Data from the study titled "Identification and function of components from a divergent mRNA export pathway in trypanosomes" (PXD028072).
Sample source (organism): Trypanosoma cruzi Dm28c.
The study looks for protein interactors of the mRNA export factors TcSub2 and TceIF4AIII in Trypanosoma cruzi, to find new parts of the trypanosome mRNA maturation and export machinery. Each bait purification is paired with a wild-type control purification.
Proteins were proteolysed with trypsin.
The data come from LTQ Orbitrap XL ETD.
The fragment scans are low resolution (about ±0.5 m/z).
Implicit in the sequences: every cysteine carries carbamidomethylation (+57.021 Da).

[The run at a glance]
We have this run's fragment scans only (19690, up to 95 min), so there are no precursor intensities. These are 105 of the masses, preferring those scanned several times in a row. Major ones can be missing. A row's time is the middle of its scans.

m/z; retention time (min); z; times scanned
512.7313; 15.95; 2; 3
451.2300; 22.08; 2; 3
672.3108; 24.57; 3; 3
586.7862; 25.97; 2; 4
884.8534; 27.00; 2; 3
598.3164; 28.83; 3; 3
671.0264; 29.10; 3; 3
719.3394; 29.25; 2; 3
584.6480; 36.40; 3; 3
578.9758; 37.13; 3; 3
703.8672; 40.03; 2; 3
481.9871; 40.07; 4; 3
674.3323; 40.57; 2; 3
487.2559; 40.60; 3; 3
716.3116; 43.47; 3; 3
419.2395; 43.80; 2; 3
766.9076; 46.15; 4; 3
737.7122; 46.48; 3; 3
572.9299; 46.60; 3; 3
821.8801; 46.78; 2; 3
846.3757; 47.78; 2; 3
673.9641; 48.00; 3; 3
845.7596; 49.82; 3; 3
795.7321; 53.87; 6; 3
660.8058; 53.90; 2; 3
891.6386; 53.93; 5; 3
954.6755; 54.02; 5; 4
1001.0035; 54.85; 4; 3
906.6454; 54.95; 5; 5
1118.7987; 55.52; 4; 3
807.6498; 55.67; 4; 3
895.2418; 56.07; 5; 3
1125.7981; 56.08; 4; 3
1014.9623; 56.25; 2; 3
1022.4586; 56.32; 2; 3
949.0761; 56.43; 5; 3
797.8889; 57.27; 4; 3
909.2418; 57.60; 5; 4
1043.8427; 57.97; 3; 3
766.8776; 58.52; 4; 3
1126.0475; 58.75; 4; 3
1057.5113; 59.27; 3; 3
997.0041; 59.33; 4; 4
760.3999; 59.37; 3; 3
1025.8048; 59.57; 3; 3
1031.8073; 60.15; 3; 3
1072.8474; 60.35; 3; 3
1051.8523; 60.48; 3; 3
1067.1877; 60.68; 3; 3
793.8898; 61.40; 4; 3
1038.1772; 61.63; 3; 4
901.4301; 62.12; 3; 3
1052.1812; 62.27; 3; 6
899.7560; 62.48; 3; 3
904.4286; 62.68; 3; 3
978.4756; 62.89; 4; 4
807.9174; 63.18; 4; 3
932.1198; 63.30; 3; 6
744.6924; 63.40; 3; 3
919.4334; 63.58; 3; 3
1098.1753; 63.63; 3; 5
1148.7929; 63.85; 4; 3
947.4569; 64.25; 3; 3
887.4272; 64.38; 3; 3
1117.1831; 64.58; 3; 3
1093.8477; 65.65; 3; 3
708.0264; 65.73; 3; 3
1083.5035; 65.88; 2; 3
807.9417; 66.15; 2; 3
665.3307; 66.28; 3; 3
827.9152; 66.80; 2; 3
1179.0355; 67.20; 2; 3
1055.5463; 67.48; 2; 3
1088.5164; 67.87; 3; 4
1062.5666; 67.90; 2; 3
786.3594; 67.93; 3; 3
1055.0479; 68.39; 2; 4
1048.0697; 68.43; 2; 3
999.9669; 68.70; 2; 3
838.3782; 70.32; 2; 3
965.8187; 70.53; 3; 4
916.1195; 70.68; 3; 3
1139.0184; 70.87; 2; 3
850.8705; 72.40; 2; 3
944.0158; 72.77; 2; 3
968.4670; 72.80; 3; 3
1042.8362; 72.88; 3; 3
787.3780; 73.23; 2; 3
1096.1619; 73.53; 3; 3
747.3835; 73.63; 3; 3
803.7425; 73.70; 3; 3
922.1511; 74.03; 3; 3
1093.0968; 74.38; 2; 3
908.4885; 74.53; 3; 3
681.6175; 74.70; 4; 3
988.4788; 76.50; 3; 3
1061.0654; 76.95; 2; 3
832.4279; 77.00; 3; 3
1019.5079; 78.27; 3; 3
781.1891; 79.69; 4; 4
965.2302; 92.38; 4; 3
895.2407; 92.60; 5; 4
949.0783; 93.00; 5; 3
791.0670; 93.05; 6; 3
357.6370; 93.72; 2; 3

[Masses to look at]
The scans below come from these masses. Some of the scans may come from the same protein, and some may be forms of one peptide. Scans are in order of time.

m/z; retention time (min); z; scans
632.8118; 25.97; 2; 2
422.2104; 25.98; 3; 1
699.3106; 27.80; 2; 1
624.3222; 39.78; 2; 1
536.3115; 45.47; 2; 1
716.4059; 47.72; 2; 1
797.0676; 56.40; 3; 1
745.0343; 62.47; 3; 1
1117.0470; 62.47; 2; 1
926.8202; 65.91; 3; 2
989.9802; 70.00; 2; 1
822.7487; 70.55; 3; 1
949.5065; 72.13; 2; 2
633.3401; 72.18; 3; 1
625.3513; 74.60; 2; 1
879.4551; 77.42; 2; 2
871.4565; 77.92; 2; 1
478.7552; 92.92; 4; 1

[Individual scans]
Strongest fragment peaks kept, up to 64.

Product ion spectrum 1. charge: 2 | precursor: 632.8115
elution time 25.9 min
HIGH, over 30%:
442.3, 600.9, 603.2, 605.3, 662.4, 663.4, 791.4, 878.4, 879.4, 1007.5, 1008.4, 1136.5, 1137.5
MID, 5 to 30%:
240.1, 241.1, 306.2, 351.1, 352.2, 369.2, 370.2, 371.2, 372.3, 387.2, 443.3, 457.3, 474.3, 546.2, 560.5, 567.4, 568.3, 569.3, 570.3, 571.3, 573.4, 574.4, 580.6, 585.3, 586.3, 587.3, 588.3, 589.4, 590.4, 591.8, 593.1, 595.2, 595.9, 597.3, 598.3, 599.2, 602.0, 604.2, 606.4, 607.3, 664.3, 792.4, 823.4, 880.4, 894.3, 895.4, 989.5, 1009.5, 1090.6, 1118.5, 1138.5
What each peak is: y3 +PVR at 371.2, y4 +A at 442.3, y5 +Y at 605.3, y6 +G at 662.4, y7 +E at 791.4, y8 +S at 878.4, y9 +E at 1007.5, y10 +E at 1136.5, b3 +KEE at 387.2, b4 +S at 474.3, b5 +E at 603.2, b7 +GY at 823.4, b8 +A at 894.3, b10 +PV at 1090.6, y5-NH3 at 588.3, y10-H2O at 1118.5, b2-H2O at 240.1, b3-H2O at 369.2, b3-NH3 at 370.2, b4-NH3 at 457.3, y3 isotope at 372.3, y4 isotope at 443.3, b5 isotope at 604.2, y5 isotope at 606.4, y6 isotope at 663.4, y7 isotope at 792.4, y8 isotope at 879.4, b8 isotope at 895.4, y9 isotope at 1008.4, y10 isotope at 1137.5
Top hit: KEESEGYAPVR - firm

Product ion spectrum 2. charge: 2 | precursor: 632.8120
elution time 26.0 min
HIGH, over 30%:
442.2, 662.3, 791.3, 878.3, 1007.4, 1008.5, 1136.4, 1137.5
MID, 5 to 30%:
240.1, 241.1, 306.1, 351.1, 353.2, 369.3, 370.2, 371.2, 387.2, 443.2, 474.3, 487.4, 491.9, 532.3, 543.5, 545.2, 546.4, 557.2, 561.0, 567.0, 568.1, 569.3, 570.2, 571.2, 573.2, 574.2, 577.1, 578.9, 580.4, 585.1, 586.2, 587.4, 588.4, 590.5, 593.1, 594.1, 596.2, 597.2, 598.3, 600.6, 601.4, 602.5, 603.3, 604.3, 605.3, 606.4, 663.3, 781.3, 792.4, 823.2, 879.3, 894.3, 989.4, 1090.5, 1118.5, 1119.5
Same precursor as scan 1 and at about the same time. The peaks in common include that scan's y3, y4, y5, y6, y7, y8, y9 and y10.
What each peak is: y3 +PVR at 371.2, y4 +A at 442.2, y5 +Y at 605.3, y6 +G at 662.3, y7 +E at 791.3, y8 +S at 878.3, y9 +E at 1007.4, y10 +E at 1136.4, b3 +KEE at 387.2, b5 +SE at 603.3, b7 +GY at 823.2, b8 +A at 894.3, b10 +PV at 1090.5, y3-H2O at 353.2, y9-H2O at 989.4, y10-H2O at 1118.5, b2-H2O at 240.1, b2-NH3 at 241.1, b3-H2O at 369.3, b5-H2O at 585.1, b5-NH3 at 586.2, y4 isotope at 443.2, y6 isotope at 663.3, y7 isotope at 792.4, y8 isotope at 879.3, y9 isotope at 1008.5, y10 isotope at 1137.5
Top hit: KEESEGYAPVR - firm

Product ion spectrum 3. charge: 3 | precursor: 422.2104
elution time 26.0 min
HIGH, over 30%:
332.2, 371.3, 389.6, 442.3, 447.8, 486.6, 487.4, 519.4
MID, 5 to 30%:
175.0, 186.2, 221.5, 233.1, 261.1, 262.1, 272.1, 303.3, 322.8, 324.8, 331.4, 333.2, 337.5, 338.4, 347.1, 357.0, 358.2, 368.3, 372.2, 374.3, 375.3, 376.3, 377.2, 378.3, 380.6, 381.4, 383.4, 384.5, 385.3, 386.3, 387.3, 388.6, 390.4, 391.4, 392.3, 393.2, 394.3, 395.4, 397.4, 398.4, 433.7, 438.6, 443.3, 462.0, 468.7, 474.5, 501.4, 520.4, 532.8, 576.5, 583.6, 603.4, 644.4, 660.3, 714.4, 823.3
Same neutral mass as scan 2, at another charge and at about the same time. Shared peaks include that scan's b5, b7, y3 and y4.
What each peak is: y1 +R at 175.0, y3 +PV at 371.3, y4 +A at 442.3, y5++ +Y at 303.3, b5 at 603.4, b6 +G at 660.3, b7 +Y at 823.3, b8++ +A at 447.8, b9-H2O++ at 487.4, y3 isotope at 372.2, y4 isotope at 443.3
Top hit: KEESEGYAPVR - firm

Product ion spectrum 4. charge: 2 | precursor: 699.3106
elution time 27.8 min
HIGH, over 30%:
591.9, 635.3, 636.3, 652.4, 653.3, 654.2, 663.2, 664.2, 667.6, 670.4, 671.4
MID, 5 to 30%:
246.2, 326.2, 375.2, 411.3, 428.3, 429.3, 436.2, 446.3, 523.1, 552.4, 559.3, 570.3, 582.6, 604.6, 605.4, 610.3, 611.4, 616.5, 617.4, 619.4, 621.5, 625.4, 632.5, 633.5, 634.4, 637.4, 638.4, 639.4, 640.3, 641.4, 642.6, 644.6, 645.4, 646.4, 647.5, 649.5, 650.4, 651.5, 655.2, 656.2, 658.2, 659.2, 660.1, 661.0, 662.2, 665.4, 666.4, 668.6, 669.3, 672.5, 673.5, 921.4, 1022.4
What each peak is: y2 +AR at 246.2, y3 +E at 375.2, y4 +A at 446.3, y5 +I at 559.3, y8 +SM[Oxidation]Q at 921.4, y9 +T at 1022.4, y10++ +C at 591.9
Top hit: NTCTSM[Oxidation]QIAEAR - good

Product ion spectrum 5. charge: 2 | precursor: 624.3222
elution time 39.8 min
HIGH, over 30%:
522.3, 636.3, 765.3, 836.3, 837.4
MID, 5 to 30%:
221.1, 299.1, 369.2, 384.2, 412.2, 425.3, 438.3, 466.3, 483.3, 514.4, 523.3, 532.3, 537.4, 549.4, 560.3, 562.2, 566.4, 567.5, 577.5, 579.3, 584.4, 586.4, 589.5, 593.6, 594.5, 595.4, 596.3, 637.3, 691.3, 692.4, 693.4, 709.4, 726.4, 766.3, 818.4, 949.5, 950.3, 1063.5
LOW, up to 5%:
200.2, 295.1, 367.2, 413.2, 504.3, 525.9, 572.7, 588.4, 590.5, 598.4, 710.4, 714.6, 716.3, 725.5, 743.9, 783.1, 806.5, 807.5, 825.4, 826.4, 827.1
What each peak is: y3 +SYR at 425.3, y4 +P at 522.3, y5 +N at 636.3, y6 +E at 765.3, y7 +A at 836.3, y8 +I at 949.5, y9 +N at 1063.5, y9++ at 532.3, b3 +ALN at 299.1, b4 +I at 412.2, b5 +A at 483.3, b7 +EN at 726.4, y4-H2O at 504.3, y7-H2O at 818.4, b5-NH3 at 466.3, b7-NH3 at 709.4, a4 at 384.2, b4 isotope at 413.2, y4 isotope at 523.3, y5 isotope at 637.3, b7-NH3 isotope at 710.4, y6 isotope at 766.3, y7 isotope at 837.4
Top hit: ALNIAENPSYR - firm

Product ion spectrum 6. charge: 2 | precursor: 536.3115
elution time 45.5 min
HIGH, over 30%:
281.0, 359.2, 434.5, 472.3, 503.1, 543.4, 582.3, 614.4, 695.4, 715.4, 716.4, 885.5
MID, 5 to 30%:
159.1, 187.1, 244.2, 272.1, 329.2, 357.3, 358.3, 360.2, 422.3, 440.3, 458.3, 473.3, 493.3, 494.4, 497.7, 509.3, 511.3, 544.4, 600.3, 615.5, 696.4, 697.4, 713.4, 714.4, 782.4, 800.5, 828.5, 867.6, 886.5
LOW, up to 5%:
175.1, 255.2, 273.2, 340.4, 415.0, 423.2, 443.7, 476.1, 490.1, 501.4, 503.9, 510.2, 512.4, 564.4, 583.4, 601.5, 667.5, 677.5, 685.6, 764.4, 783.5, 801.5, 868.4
What each peak is: y1 +R at 175.1, y3 +SP at 359.2, y4 +L at 472.3, y5 +A at 543.4, y6 +A at 614.4, y7 +T at 715.4, y8 +L at 828.5, y9 +G at 885.5, b2 +SV at 187.1, b3 +G at 244.2, b4 +L at 357.3, b5 +T at 458.3, b7 +AA at 600.3, b8 +L at 713.4, b9 +S at 800.5, y2-NH3 at 255.2, y9-H2O at 867.6, b5-H2O at 440.3, b6-H2O at 511.3, b7-H2O at 582.3, b8-H2O at 695.4, b9-H2O at 782.4, a2 at 159.1, a4 at 329.2, a6 at 501.4, y2 or y5++ at 272.1, y3 isotope at 360.2, y4 isotope at 473.3, b6-H2O isotope at 512.4, y5 isotope at 544.4, b7-H2O isotope at 583.4, y6 isotope at 615.5, b8-H2O isotope at 696.4, b8 isotope at 714.4, y7 isotope at 716.4, b9-H2O isotope at 783.5, b9 isotope at 801.5, y9 isotope at 886.5
Top hit: SVGLTAALSPR - firm

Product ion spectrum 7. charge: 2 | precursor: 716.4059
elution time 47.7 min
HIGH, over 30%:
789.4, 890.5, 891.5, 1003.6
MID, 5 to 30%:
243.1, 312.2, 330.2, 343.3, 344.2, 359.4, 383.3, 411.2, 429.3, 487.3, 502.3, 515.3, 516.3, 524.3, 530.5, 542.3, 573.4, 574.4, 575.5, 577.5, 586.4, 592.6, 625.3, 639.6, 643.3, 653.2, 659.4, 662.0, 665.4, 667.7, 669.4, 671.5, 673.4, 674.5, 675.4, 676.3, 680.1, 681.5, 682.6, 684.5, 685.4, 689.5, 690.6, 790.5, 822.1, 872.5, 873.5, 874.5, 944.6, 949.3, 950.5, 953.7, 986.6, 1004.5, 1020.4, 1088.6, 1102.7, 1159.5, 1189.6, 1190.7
What each peak is: y4 at 487.3, y5 +S at 574.4, y6 +T at 675.4, y7 +N at 789.4, y8 +T at 890.5, y9 +I at 1003.6, y9++ at 502.3, y10 +V at 1102.7, y11 +S at 1189.6, b2 +LE at 243.1, b3 +S at 330.2, b4 +V at 429.3, b5 +I at 542.3, b6 +T at 643.3, y8-H2O at 872.5, y8-NH3 at 873.5, y9-NH3 at 986.6, y11-H2O++ at 586.4, b3-H2O at 312.2, b4-H2O at 411.2, b5-H2O at 524.3, b6-H2O at 625.3, y5 isotope at 575.5, y6 isotope at 676.3, y7 isotope at 790.5, y8-NH3 isotope at 874.5, y8 isotope at 891.5, y9 isotope at 1004.5, y11 isotope at 1190.7
Top hit: LESVITNTSQVLK - firm

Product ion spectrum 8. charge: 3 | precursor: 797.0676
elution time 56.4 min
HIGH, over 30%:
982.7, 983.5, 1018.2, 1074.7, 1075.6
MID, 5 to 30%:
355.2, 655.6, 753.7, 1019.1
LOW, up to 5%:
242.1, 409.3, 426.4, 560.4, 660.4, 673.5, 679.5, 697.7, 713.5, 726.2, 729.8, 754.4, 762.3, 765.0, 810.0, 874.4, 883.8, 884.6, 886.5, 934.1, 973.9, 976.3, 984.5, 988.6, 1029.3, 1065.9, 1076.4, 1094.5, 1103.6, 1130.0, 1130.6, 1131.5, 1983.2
What each peak is: y9 at 988.6, y10 +D at 1103.6, y15++ at 810.0, y16++ +F at 883.8, y17++ +T at 934.1, y18++ +P at 982.7, y19++ +A at 1018.2, y20++ +I at 1074.7, b2 +LQ at 242.1, b3 +I at 355.2, b4 +A at 426.4, y14++ or y21-H2O+++ at 753.7
Top hit: LQIAPTFLGETDDDEALAGEKR - firm

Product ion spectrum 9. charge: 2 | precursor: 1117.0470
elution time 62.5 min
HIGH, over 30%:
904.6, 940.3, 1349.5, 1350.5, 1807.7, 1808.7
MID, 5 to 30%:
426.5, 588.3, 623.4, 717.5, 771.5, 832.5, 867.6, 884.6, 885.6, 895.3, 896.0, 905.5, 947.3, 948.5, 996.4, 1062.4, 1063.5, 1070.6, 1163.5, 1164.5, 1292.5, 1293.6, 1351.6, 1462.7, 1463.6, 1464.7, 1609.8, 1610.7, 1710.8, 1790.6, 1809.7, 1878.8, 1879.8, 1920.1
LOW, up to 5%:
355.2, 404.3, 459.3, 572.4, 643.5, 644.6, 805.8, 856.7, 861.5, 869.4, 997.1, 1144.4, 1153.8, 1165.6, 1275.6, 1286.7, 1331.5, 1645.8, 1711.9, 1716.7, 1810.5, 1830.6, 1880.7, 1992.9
Against scan 8, the neutral mass is about 156.10 Da lighter. Recurring here: that scan's b3 and b4. Moved by the same mass, divided by the ion's charge: that scan's y9 to 832.5 (y8 here), y10 to 947.3 (y9 here), y18++ to 904.6 (y17++ here), y19++ to 940.3 (y18++ here), y20++ to 996.4 (y19++ here).
What each peak is: y4 at 404.3, y6 +AL at 588.3, y7 +E at 717.5, y8 +D at 832.5, y9 +D at 947.3, y10 +D at 1062.4, y11 +T at 1163.5, y12 +E at 1292.5, y13 +G at 1349.5, y14 +L at 1462.7, y15 +F at 1609.8, y16 +T at 1710.8, y17 +P at 1807.7, y17++ at 904.6, y18 +A at 1878.8, y18++ at 940.3, y19++ +I at 996.4, b3 +LQI at 355.2, b4 +A at 426.5, b7 +PTF at 771.5, b8 +L at 884.6, b10 +GE at 1070.6, b12 +TD at 1286.7, b15 +DDE at 1645.8, b16 +A at 1716.7, y12-NH3 at 1275.6, y13-H2O at 1331.5, y17-NH3 at 1790.6, b8-NH3 at 867.6, a8 at 856.7, y10 isotope at 1063.5, y11 isotope at 1164.5, y12 isotope at 1293.6, y13 isotope at 1350.5, y16 isotope at 1711.9, y17 isotope at 1808.7
Top hit: LQIAPTFLGETDDDEALAGEK - firm

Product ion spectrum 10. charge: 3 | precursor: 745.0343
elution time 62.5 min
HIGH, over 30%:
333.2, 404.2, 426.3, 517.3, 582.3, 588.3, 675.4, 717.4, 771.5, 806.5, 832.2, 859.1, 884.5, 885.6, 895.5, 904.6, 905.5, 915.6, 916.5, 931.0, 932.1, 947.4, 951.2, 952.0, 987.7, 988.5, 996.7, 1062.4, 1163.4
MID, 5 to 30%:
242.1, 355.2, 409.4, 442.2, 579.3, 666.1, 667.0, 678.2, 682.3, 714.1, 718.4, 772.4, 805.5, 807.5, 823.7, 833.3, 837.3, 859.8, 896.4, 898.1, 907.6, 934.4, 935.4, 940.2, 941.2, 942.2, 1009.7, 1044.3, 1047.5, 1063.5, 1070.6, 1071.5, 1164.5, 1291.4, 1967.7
The same neutral mass as scan 9, in a different charge state and at about the same time. Shared peaks include that scan's y6, y7, y9, y10, y11, y17++, y18++ and y19++.
What each peak is: y3 +GEK at 333.2, y4 +A at 404.2, y5 +L at 517.3, y6 +A at 588.3, y7 +E at 717.4, y9 +DD at 947.4, y10 +D at 1062.4, y11 +T at 1163.4, y11++ at 582.3, y13++ +GE at 675.4, y15++ +FL at 805.5, y17++ +PT at 904.6, y18++ +A at 940.2, y19++ +I at 996.7, b2 +LQ at 242.1, b3 +I at 355.2, b4 +A at 426.3, b7 +PTF at 771.5, b8 +L at 884.5, b10 +GE at 1070.6, b15++ at 823.7, b16++ +A at 859.1, b17++ +L at 915.6, b18++ +A at 951.2, b20++ +GE at 1044.3, y7 isotope at 718.4, b7 isotope at 772.4, b8 isotope at 885.6, y10 isotope at 1063.5, b10 isotope at 1071.5, y11 isotope at 1164.5
Top hit: LQIAPTFLGETDDDEALAGEK - firm

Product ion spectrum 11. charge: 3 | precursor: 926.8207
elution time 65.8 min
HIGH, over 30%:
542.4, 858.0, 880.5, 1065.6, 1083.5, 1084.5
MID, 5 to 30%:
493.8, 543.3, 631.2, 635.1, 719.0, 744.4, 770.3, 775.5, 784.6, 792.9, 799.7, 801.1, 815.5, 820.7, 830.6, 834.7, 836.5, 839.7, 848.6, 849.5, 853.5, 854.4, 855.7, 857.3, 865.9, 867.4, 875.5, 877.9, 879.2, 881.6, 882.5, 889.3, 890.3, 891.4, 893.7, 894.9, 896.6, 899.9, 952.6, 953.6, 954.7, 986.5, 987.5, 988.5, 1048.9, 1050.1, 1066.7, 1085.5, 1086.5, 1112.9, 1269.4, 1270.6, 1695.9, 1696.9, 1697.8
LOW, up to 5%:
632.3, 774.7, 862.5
What each peak is: y7 at 889.3, y8 +P at 986.5, y8++ at 493.8, y9 +P at 1083.5, y9++ at 542.4, y11 +GE at 1269.4, y11++ at 635.1, y15++ at 857.3, y19++ at 1048.9, b8 at 853.5, b9 +V at 952.6, b10 +L at 1065.6, b16 at 1695.9, b16++ at 848.6, b8-NH3 at 836.5, b9 isotope at 953.6, b10 isotope at 1066.7, y9 isotope at 1084.5
Top hit: ALKELQGIVLPFAEGEPPNGEEVWR - good

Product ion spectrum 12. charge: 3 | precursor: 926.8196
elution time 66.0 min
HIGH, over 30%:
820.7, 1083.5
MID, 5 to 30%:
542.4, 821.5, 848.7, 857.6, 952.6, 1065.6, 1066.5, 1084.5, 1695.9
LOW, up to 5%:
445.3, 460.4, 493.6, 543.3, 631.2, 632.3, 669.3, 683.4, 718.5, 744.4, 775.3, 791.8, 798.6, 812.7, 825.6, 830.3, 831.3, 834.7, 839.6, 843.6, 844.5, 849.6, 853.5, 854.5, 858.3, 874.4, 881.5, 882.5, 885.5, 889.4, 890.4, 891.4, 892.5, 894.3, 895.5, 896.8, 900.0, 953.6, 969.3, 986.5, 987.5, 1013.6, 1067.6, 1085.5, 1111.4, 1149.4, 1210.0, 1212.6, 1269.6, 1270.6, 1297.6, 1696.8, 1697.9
Same precursor as scan 11 and at about the same time. The peaks in common include scan 11's b9, b10, b16, y8, y9, y9++, y11 and y15++.
What each peak is: y6 at 775.3, y8 +PN at 986.5, y9 +P at 1083.5, y9++ at 542.4, y11 +GE at 1269.6, y15++ at 857.6, b6 at 683.4, b8 +GI at 853.5, b9 +V at 952.6, b10 +L at 1065.6, b16 at 1695.9, b8 isotope at 854.5, b9 isotope at 953.6, y8 isotope at 987.5, y9 isotope at 1084.5, y11 isotope at 1270.6, b16 isotope at 1696.8
Top hit: ALKELQGIVLPFAEGEPPNGEEVWR - firm

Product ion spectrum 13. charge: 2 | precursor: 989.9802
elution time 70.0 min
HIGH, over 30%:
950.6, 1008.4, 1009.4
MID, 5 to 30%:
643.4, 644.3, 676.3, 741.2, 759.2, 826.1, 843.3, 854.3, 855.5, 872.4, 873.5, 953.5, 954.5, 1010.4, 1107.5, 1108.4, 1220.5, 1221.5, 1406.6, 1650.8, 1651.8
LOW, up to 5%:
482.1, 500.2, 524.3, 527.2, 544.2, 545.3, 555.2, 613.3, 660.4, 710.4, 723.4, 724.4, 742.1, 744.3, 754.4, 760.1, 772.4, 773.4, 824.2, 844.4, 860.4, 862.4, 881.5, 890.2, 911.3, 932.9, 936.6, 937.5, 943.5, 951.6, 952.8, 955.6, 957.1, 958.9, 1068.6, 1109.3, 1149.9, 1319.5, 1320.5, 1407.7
What each peak is: y5 at 710.4, y6 +N at 824.2, y7 +S at 911.3, y8 +P at 1008.4, y9 +V at 1107.5, y10 +L at 1220.5, y11 +V at 1319.5, y12 +S at 1406.6, y14 +PF at 1650.8, y14++ at 826.1, b7 at 759.2, b8 +L at 872.4, b10 +VP at 1068.6, b5-H2O at 555.2, b6-NH3 at 643.4, b8-H2O at 854.3, b9-H2O at 953.5, a9 at 943.5, b7 isotope at 760.1, b8 isotope at 873.5, b9-H2O isotope at 954.5, y8 isotope at 1009.4, y9 isotope at 1108.4, y10 isotope at 1221.5, y11 isotope at 1320.5, y12 isotope at 1407.7, y14 isotope at 1651.8
Top hit: EAQPFSVLVPSNFDDWK - firm

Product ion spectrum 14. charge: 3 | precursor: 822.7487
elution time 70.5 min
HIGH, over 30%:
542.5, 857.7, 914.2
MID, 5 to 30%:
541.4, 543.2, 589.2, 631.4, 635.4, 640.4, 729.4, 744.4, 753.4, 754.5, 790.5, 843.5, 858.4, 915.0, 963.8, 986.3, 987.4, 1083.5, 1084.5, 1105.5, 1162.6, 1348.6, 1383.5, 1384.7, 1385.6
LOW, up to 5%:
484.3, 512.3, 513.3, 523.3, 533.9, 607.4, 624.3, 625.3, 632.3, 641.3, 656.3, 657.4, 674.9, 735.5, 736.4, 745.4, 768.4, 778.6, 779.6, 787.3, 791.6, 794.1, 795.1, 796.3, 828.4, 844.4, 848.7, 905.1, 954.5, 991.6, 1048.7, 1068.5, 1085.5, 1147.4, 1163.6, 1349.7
Relative to scan 12, this peptide measures about 312.21 Da lighter. The peaks in common include scan 12's y8, y9, y9++ and y15++. Moved by the same mass: that scan's b8 to 541.4 (b5 here), b9 to 640.4 (b6 here), b10 to 753.4 (b7 here), b16 to 1383.5 (b13 here).
What each peak is: y4 at 589.2, y8 at 986.3, y9 +P at 1083.5, y9++ at 542.5, y11++ +GE at 635.4, y15++ at 857.7, y16++ +L at 914.2, y17++ +V at 963.8, y19++ +GI at 1048.7, b5 at 541.4, b6 +V at 640.4, b7 +L at 753.4, b10 +PFA at 1068.5, b13 +EGE at 1383.5, b5-H2O at 523.3, b6 isotope at 641.3, b7 isotope at 754.5, y9 isotope at 1084.5
Top hit: ELQGIVLPFAEGEPPNGEEVWR - good

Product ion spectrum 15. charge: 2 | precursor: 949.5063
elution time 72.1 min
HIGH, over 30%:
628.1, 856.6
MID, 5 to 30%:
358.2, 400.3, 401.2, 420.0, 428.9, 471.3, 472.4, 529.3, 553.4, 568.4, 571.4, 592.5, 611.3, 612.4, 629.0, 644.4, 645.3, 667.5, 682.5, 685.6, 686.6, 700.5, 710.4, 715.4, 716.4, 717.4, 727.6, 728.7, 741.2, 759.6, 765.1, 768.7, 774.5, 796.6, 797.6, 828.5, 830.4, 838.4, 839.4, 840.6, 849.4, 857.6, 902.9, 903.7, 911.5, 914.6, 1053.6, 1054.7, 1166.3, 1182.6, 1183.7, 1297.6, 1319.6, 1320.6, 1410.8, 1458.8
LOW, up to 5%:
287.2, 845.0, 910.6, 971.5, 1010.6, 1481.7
What each peak is: y6 at 727.6, y7 +E at 856.6, y8 +D at 971.5, y10++ +IV at 592.5, y11++ +A at 628.1, y12++ +D at 685.6, b2 +[Acetyl]-MI at 287.2, b3 +I at 400.3, b4 +E at 529.3, b5 +D at 644.4, b6 +A at 715.4, b7 +I at 828.5, y5-NH3 at 611.3, y6-NH3 at 710.4, y7-H2O at 838.4, y9-NH3 at 1053.6, y13-NH3 at 1481.7, y14-H2O++ at 797.6, b8-NH3 at 910.6, b3 isotope at 401.2, y5-NH3 isotope at 612.4, b5 isotope at 645.3, b6 isotope at 716.4, y6 isotope at 728.7, y7 isotope at 857.6, y9-NH3 isotope at 1054.7
Top hit: [Acetyl]-MIIEDAIVDEVPTVRR - firm

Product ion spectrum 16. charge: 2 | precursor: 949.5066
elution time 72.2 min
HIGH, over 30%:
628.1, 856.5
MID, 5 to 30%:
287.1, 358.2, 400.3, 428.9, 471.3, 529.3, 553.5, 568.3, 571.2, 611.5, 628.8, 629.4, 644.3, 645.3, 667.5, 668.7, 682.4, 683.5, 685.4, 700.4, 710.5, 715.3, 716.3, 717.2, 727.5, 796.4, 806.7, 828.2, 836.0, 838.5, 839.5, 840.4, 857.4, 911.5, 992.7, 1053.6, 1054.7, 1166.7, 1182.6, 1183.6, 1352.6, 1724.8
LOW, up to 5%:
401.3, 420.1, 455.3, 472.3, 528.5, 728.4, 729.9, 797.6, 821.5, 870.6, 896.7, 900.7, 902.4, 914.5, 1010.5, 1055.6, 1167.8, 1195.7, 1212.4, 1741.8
The same precursor as scan 15 and at about the same time. The peaks in common include that scan's b3, b4, b5, b6, b7, y6, y7 and y12++.
What each peak is: y6 at 727.5, y7 +E at 856.5, y12++ at 685.4, y15 +IIE at 1724.8, b2 +[Acetyl]-MI at 287.1, b3 +I at 400.3, b4 +E at 529.3, b5 +D at 644.3, b6 +A at 715.3, b7 +I at 828.2, y5-NH3 at 611.5, y6-NH3 at 710.5, y7-H2O at 838.5, y7-NH3 at 839.5, y9-NH3 at 1053.6, y10-NH3 at 1166.7, y12-NH3 at 1352.6, y11++ or y5 at 628.1, b3 isotope at 401.3, b5 isotope at 645.3, b6 isotope at 716.3, y6 isotope at 728.4, y7-NH3 isotope at 840.4, y7 isotope at 857.4, y9-NH3 isotope at 1054.7, y10-NH3 isotope at 1167.8
Top hit: [Acetyl]-MIIEDAIVDEVPTVRR - firm

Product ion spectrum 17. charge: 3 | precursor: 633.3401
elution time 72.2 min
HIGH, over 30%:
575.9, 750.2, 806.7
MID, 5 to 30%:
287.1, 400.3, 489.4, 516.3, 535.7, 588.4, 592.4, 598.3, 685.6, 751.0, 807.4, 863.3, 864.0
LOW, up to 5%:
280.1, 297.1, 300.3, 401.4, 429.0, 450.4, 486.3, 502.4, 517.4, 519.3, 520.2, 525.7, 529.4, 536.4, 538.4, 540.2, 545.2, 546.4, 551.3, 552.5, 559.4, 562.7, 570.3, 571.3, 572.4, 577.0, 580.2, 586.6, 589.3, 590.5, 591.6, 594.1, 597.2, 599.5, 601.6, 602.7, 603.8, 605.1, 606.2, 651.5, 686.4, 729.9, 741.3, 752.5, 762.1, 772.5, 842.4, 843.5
Same neutral mass as scan 16, at another charge and at about the same time. Shared peaks include scan 16's b2, b3, b4 and y12++.
What each peak is: y12++ at 685.6, y13++ +E at 750.2, y14++ +I at 806.7, y15++ +I at 863.3, y15+++ at 575.9, b2 +[Acetyl]-MI at 287.1, b3 +I at 400.3, b4 +E at 529.4
Top hit: [Acetyl]-MIIEDAIVDEVPTVRR - firm

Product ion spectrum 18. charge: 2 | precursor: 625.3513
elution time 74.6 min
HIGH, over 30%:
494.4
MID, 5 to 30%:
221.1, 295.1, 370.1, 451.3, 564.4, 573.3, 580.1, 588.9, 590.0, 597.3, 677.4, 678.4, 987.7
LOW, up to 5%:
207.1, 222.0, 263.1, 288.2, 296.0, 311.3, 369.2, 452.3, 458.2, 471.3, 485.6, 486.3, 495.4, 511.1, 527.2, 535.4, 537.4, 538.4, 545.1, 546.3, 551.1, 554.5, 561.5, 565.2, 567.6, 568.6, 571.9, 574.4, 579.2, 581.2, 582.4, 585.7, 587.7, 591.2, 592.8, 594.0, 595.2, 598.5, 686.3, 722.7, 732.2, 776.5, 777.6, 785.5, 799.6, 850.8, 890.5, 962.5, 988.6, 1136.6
What each peak is: y2 +LR at 288.2, y3 +Y at 451.3, y4 +L at 564.4, y5 +L at 677.4, y6 +V at 776.5, y7 +N at 890.5, y8 +P at 987.7, y8++ at 494.4, b2 +DF at 263.1, b5 +PNV at 573.3, b6 +L at 686.3, b7 +L at 799.6, b8 +Y at 962.5, y4 isotope at 565.2, b5 isotope at 574.4, y5 isotope at 678.4, y6 isotope at 777.6, y8 isotope at 988.6
Top hit: DFPNVLLYLR - firm

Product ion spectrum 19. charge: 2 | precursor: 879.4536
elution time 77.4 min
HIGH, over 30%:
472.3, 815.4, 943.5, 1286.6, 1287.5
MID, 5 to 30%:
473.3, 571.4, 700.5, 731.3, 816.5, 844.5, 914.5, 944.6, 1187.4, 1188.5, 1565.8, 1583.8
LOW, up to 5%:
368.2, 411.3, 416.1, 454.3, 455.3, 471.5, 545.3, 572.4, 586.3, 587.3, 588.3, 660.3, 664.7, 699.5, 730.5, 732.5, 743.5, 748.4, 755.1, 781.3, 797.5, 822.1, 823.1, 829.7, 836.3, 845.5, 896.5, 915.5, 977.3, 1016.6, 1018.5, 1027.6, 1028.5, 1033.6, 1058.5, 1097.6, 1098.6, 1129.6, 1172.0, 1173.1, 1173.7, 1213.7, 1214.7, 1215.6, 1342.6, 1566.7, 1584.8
What each peak is: y4 at 472.3, y5 +V at 571.4, y6 +E at 700.5, y7 +D at 815.4, y8 +V at 914.5, y9 +I at 1027.6, y10 +A at 1098.6, y12 +ED at 1342.6, b3 +[Acetyl]-M[Oxidation]II at 416.1, b4 +E at 545.3, b5 +D at 660.3, b6 +A at 731.3, b7 +I at 844.5, b8 +V at 943.5, b9 +D at 1058.5, b10 +E at 1187.4, b11 +V at 1286.6, b14 +PTV at 1583.8, y4-H2O at 454.3, y7-H2O at 797.5, y8-H2O at 896.5, b14-H2O at 1565.8, y4 isotope at 473.3, y5 isotope at 572.4, b6 isotope at 732.5, b7 isotope at 845.5, b8 isotope at 944.6, y9 isotope at 1028.5, b10 isotope at 1188.5, b11 isotope at 1287.5, b14-H2O isotope at 1566.7, b14 isotope at 1584.8
Top hit: [Acetyl]-M[Oxidation]IIEDAIVDEVPTVR - firm

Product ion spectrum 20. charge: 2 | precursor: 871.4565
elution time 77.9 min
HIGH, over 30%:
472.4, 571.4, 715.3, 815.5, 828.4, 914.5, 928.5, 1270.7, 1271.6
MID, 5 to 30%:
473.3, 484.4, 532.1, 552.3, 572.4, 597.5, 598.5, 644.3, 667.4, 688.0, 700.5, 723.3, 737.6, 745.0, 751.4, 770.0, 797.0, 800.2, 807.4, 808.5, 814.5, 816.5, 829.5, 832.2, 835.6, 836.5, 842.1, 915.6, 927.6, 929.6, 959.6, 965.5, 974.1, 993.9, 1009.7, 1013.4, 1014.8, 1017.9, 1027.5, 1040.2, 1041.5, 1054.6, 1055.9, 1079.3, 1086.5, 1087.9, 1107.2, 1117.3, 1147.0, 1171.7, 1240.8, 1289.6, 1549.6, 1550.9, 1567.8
Against scan 19, this peptide measures about 15.99 Da lighter. Recurring here: that scan's y4, y5, y6, y7, y8 and y9. Shifted by that mass: scan 19's b5 to 644.3, b6 to 715.3, b7 to 828.4, b8 to 927.6, b10 to 1171.7.
What each peak is: y4 at 472.4, y5 +V at 571.4, y6 +E at 700.5, y7 +D at 815.5, y8 +V at 914.5, y9 +I at 1027.5, b5 at 644.3, b6 +A at 715.3, b7 +I at 828.4, b8 +V at 927.6, b10 +DE at 1171.7, b11 +V at 1270.7, b14 +PTV at 1567.8, y4 isotope at 473.3, y5 isotope at 572.4, y7 isotope at 816.5, b7 isotope at 829.5, y8 isotope at 915.6, b11 isotope at 1271.6
Top hit: [Acetyl]-MIIEDAIVDEVPTVR - firm

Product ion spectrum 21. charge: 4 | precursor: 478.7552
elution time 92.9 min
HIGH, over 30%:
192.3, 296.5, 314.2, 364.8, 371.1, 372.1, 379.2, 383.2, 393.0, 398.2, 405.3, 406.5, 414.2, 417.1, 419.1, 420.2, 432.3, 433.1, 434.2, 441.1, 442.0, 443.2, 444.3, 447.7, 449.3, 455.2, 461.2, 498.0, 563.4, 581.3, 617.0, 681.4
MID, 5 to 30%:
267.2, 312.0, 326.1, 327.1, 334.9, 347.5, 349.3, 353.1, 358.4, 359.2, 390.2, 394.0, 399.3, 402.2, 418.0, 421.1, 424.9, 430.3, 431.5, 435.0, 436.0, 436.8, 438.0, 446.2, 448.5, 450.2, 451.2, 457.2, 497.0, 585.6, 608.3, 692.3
What each peak is: none made
Top hit: not identified

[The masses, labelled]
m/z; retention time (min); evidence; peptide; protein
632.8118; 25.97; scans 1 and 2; KEESEGYAPVR; RRM domain-containing protein (A0A2V2VV96)
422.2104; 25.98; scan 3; KEESEGYAPVR; RRM domain-containing protein (A0A2V2VV96)
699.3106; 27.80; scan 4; NTCTSM[Oxidation]QIAEAR; Uncharacterized protein (V5B266)
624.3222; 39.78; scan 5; ALNIAENPSYR; Uncharacterized protein (V5B266)
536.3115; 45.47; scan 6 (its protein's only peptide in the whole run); SVGLTAALSPR; Uncharacterized protein (Q4CY60) (rests on one peptide)
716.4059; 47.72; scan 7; LESVITNTSQVLK; Immunodominant antigen (V5AYZ2)
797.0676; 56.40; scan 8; LQIAPTFLGETDDDEALAGEKR; RRM domain-containing protein (A0A2V2VV96)
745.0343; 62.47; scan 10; LQIAPTFLGETDDDEALAGEK; RRM domain-containing protein (A0A2V2VV96)
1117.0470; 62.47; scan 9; LQIAPTFLGETDDDEALAGEK; RRM domain-containing protein (A0A2V2VV96)
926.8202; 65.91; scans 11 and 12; ALKELQGIVLPFAEGEPPNGEEVWR; RRM domain-containing protein (A0A2V2VV96)
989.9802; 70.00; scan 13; EAQPFSVLVPSNFDDWK; Calcium-transporting ATPase (A0A2V2VAT8)
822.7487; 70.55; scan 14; ELQGIVLPFAEGEPPNGEEVWR; RRM domain-containing protein (A0A2V2VV96)
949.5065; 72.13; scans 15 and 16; [Acetyl]-MIIEDAIVDEVPTVRR; RRM domain-containing protein (A0A2V2VV96)
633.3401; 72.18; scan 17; [Acetyl]-MIIEDAIVDEVPTVRR; RRM domain-containing protein (A0A2V2VV96)
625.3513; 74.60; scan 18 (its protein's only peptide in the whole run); DFPNVLLYLR; Uncharacterized protein (V5BXA0) (rests on one peptide)
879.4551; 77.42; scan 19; [Acetyl]-M[Oxidation]IIEDAIVDEVPTVR; RRM domain-containing protein (A0A2V2VV96)
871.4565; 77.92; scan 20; [Acetyl]-MIIEDAIVDEVPTVR; RRM domain-containing protein (A0A2V2VV96)
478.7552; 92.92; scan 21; not assigned; -

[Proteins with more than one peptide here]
- Scans 1, 2, 3, 8, 9, 10, 11, 12, 14, 15, 16, 17, 19 and 20: 7 peptides of RRM domain-containing protein (C4B63_8g490, A0A2V2VV96). These scans cover residues 1-16, 70-80 and 109-155 of its 158 residues.
- Scans 4 and 5: 2 peptides of Uncharacterized protein (TCDM_04041, V5B266). These scans cover residues 136-158 of its 380 residues.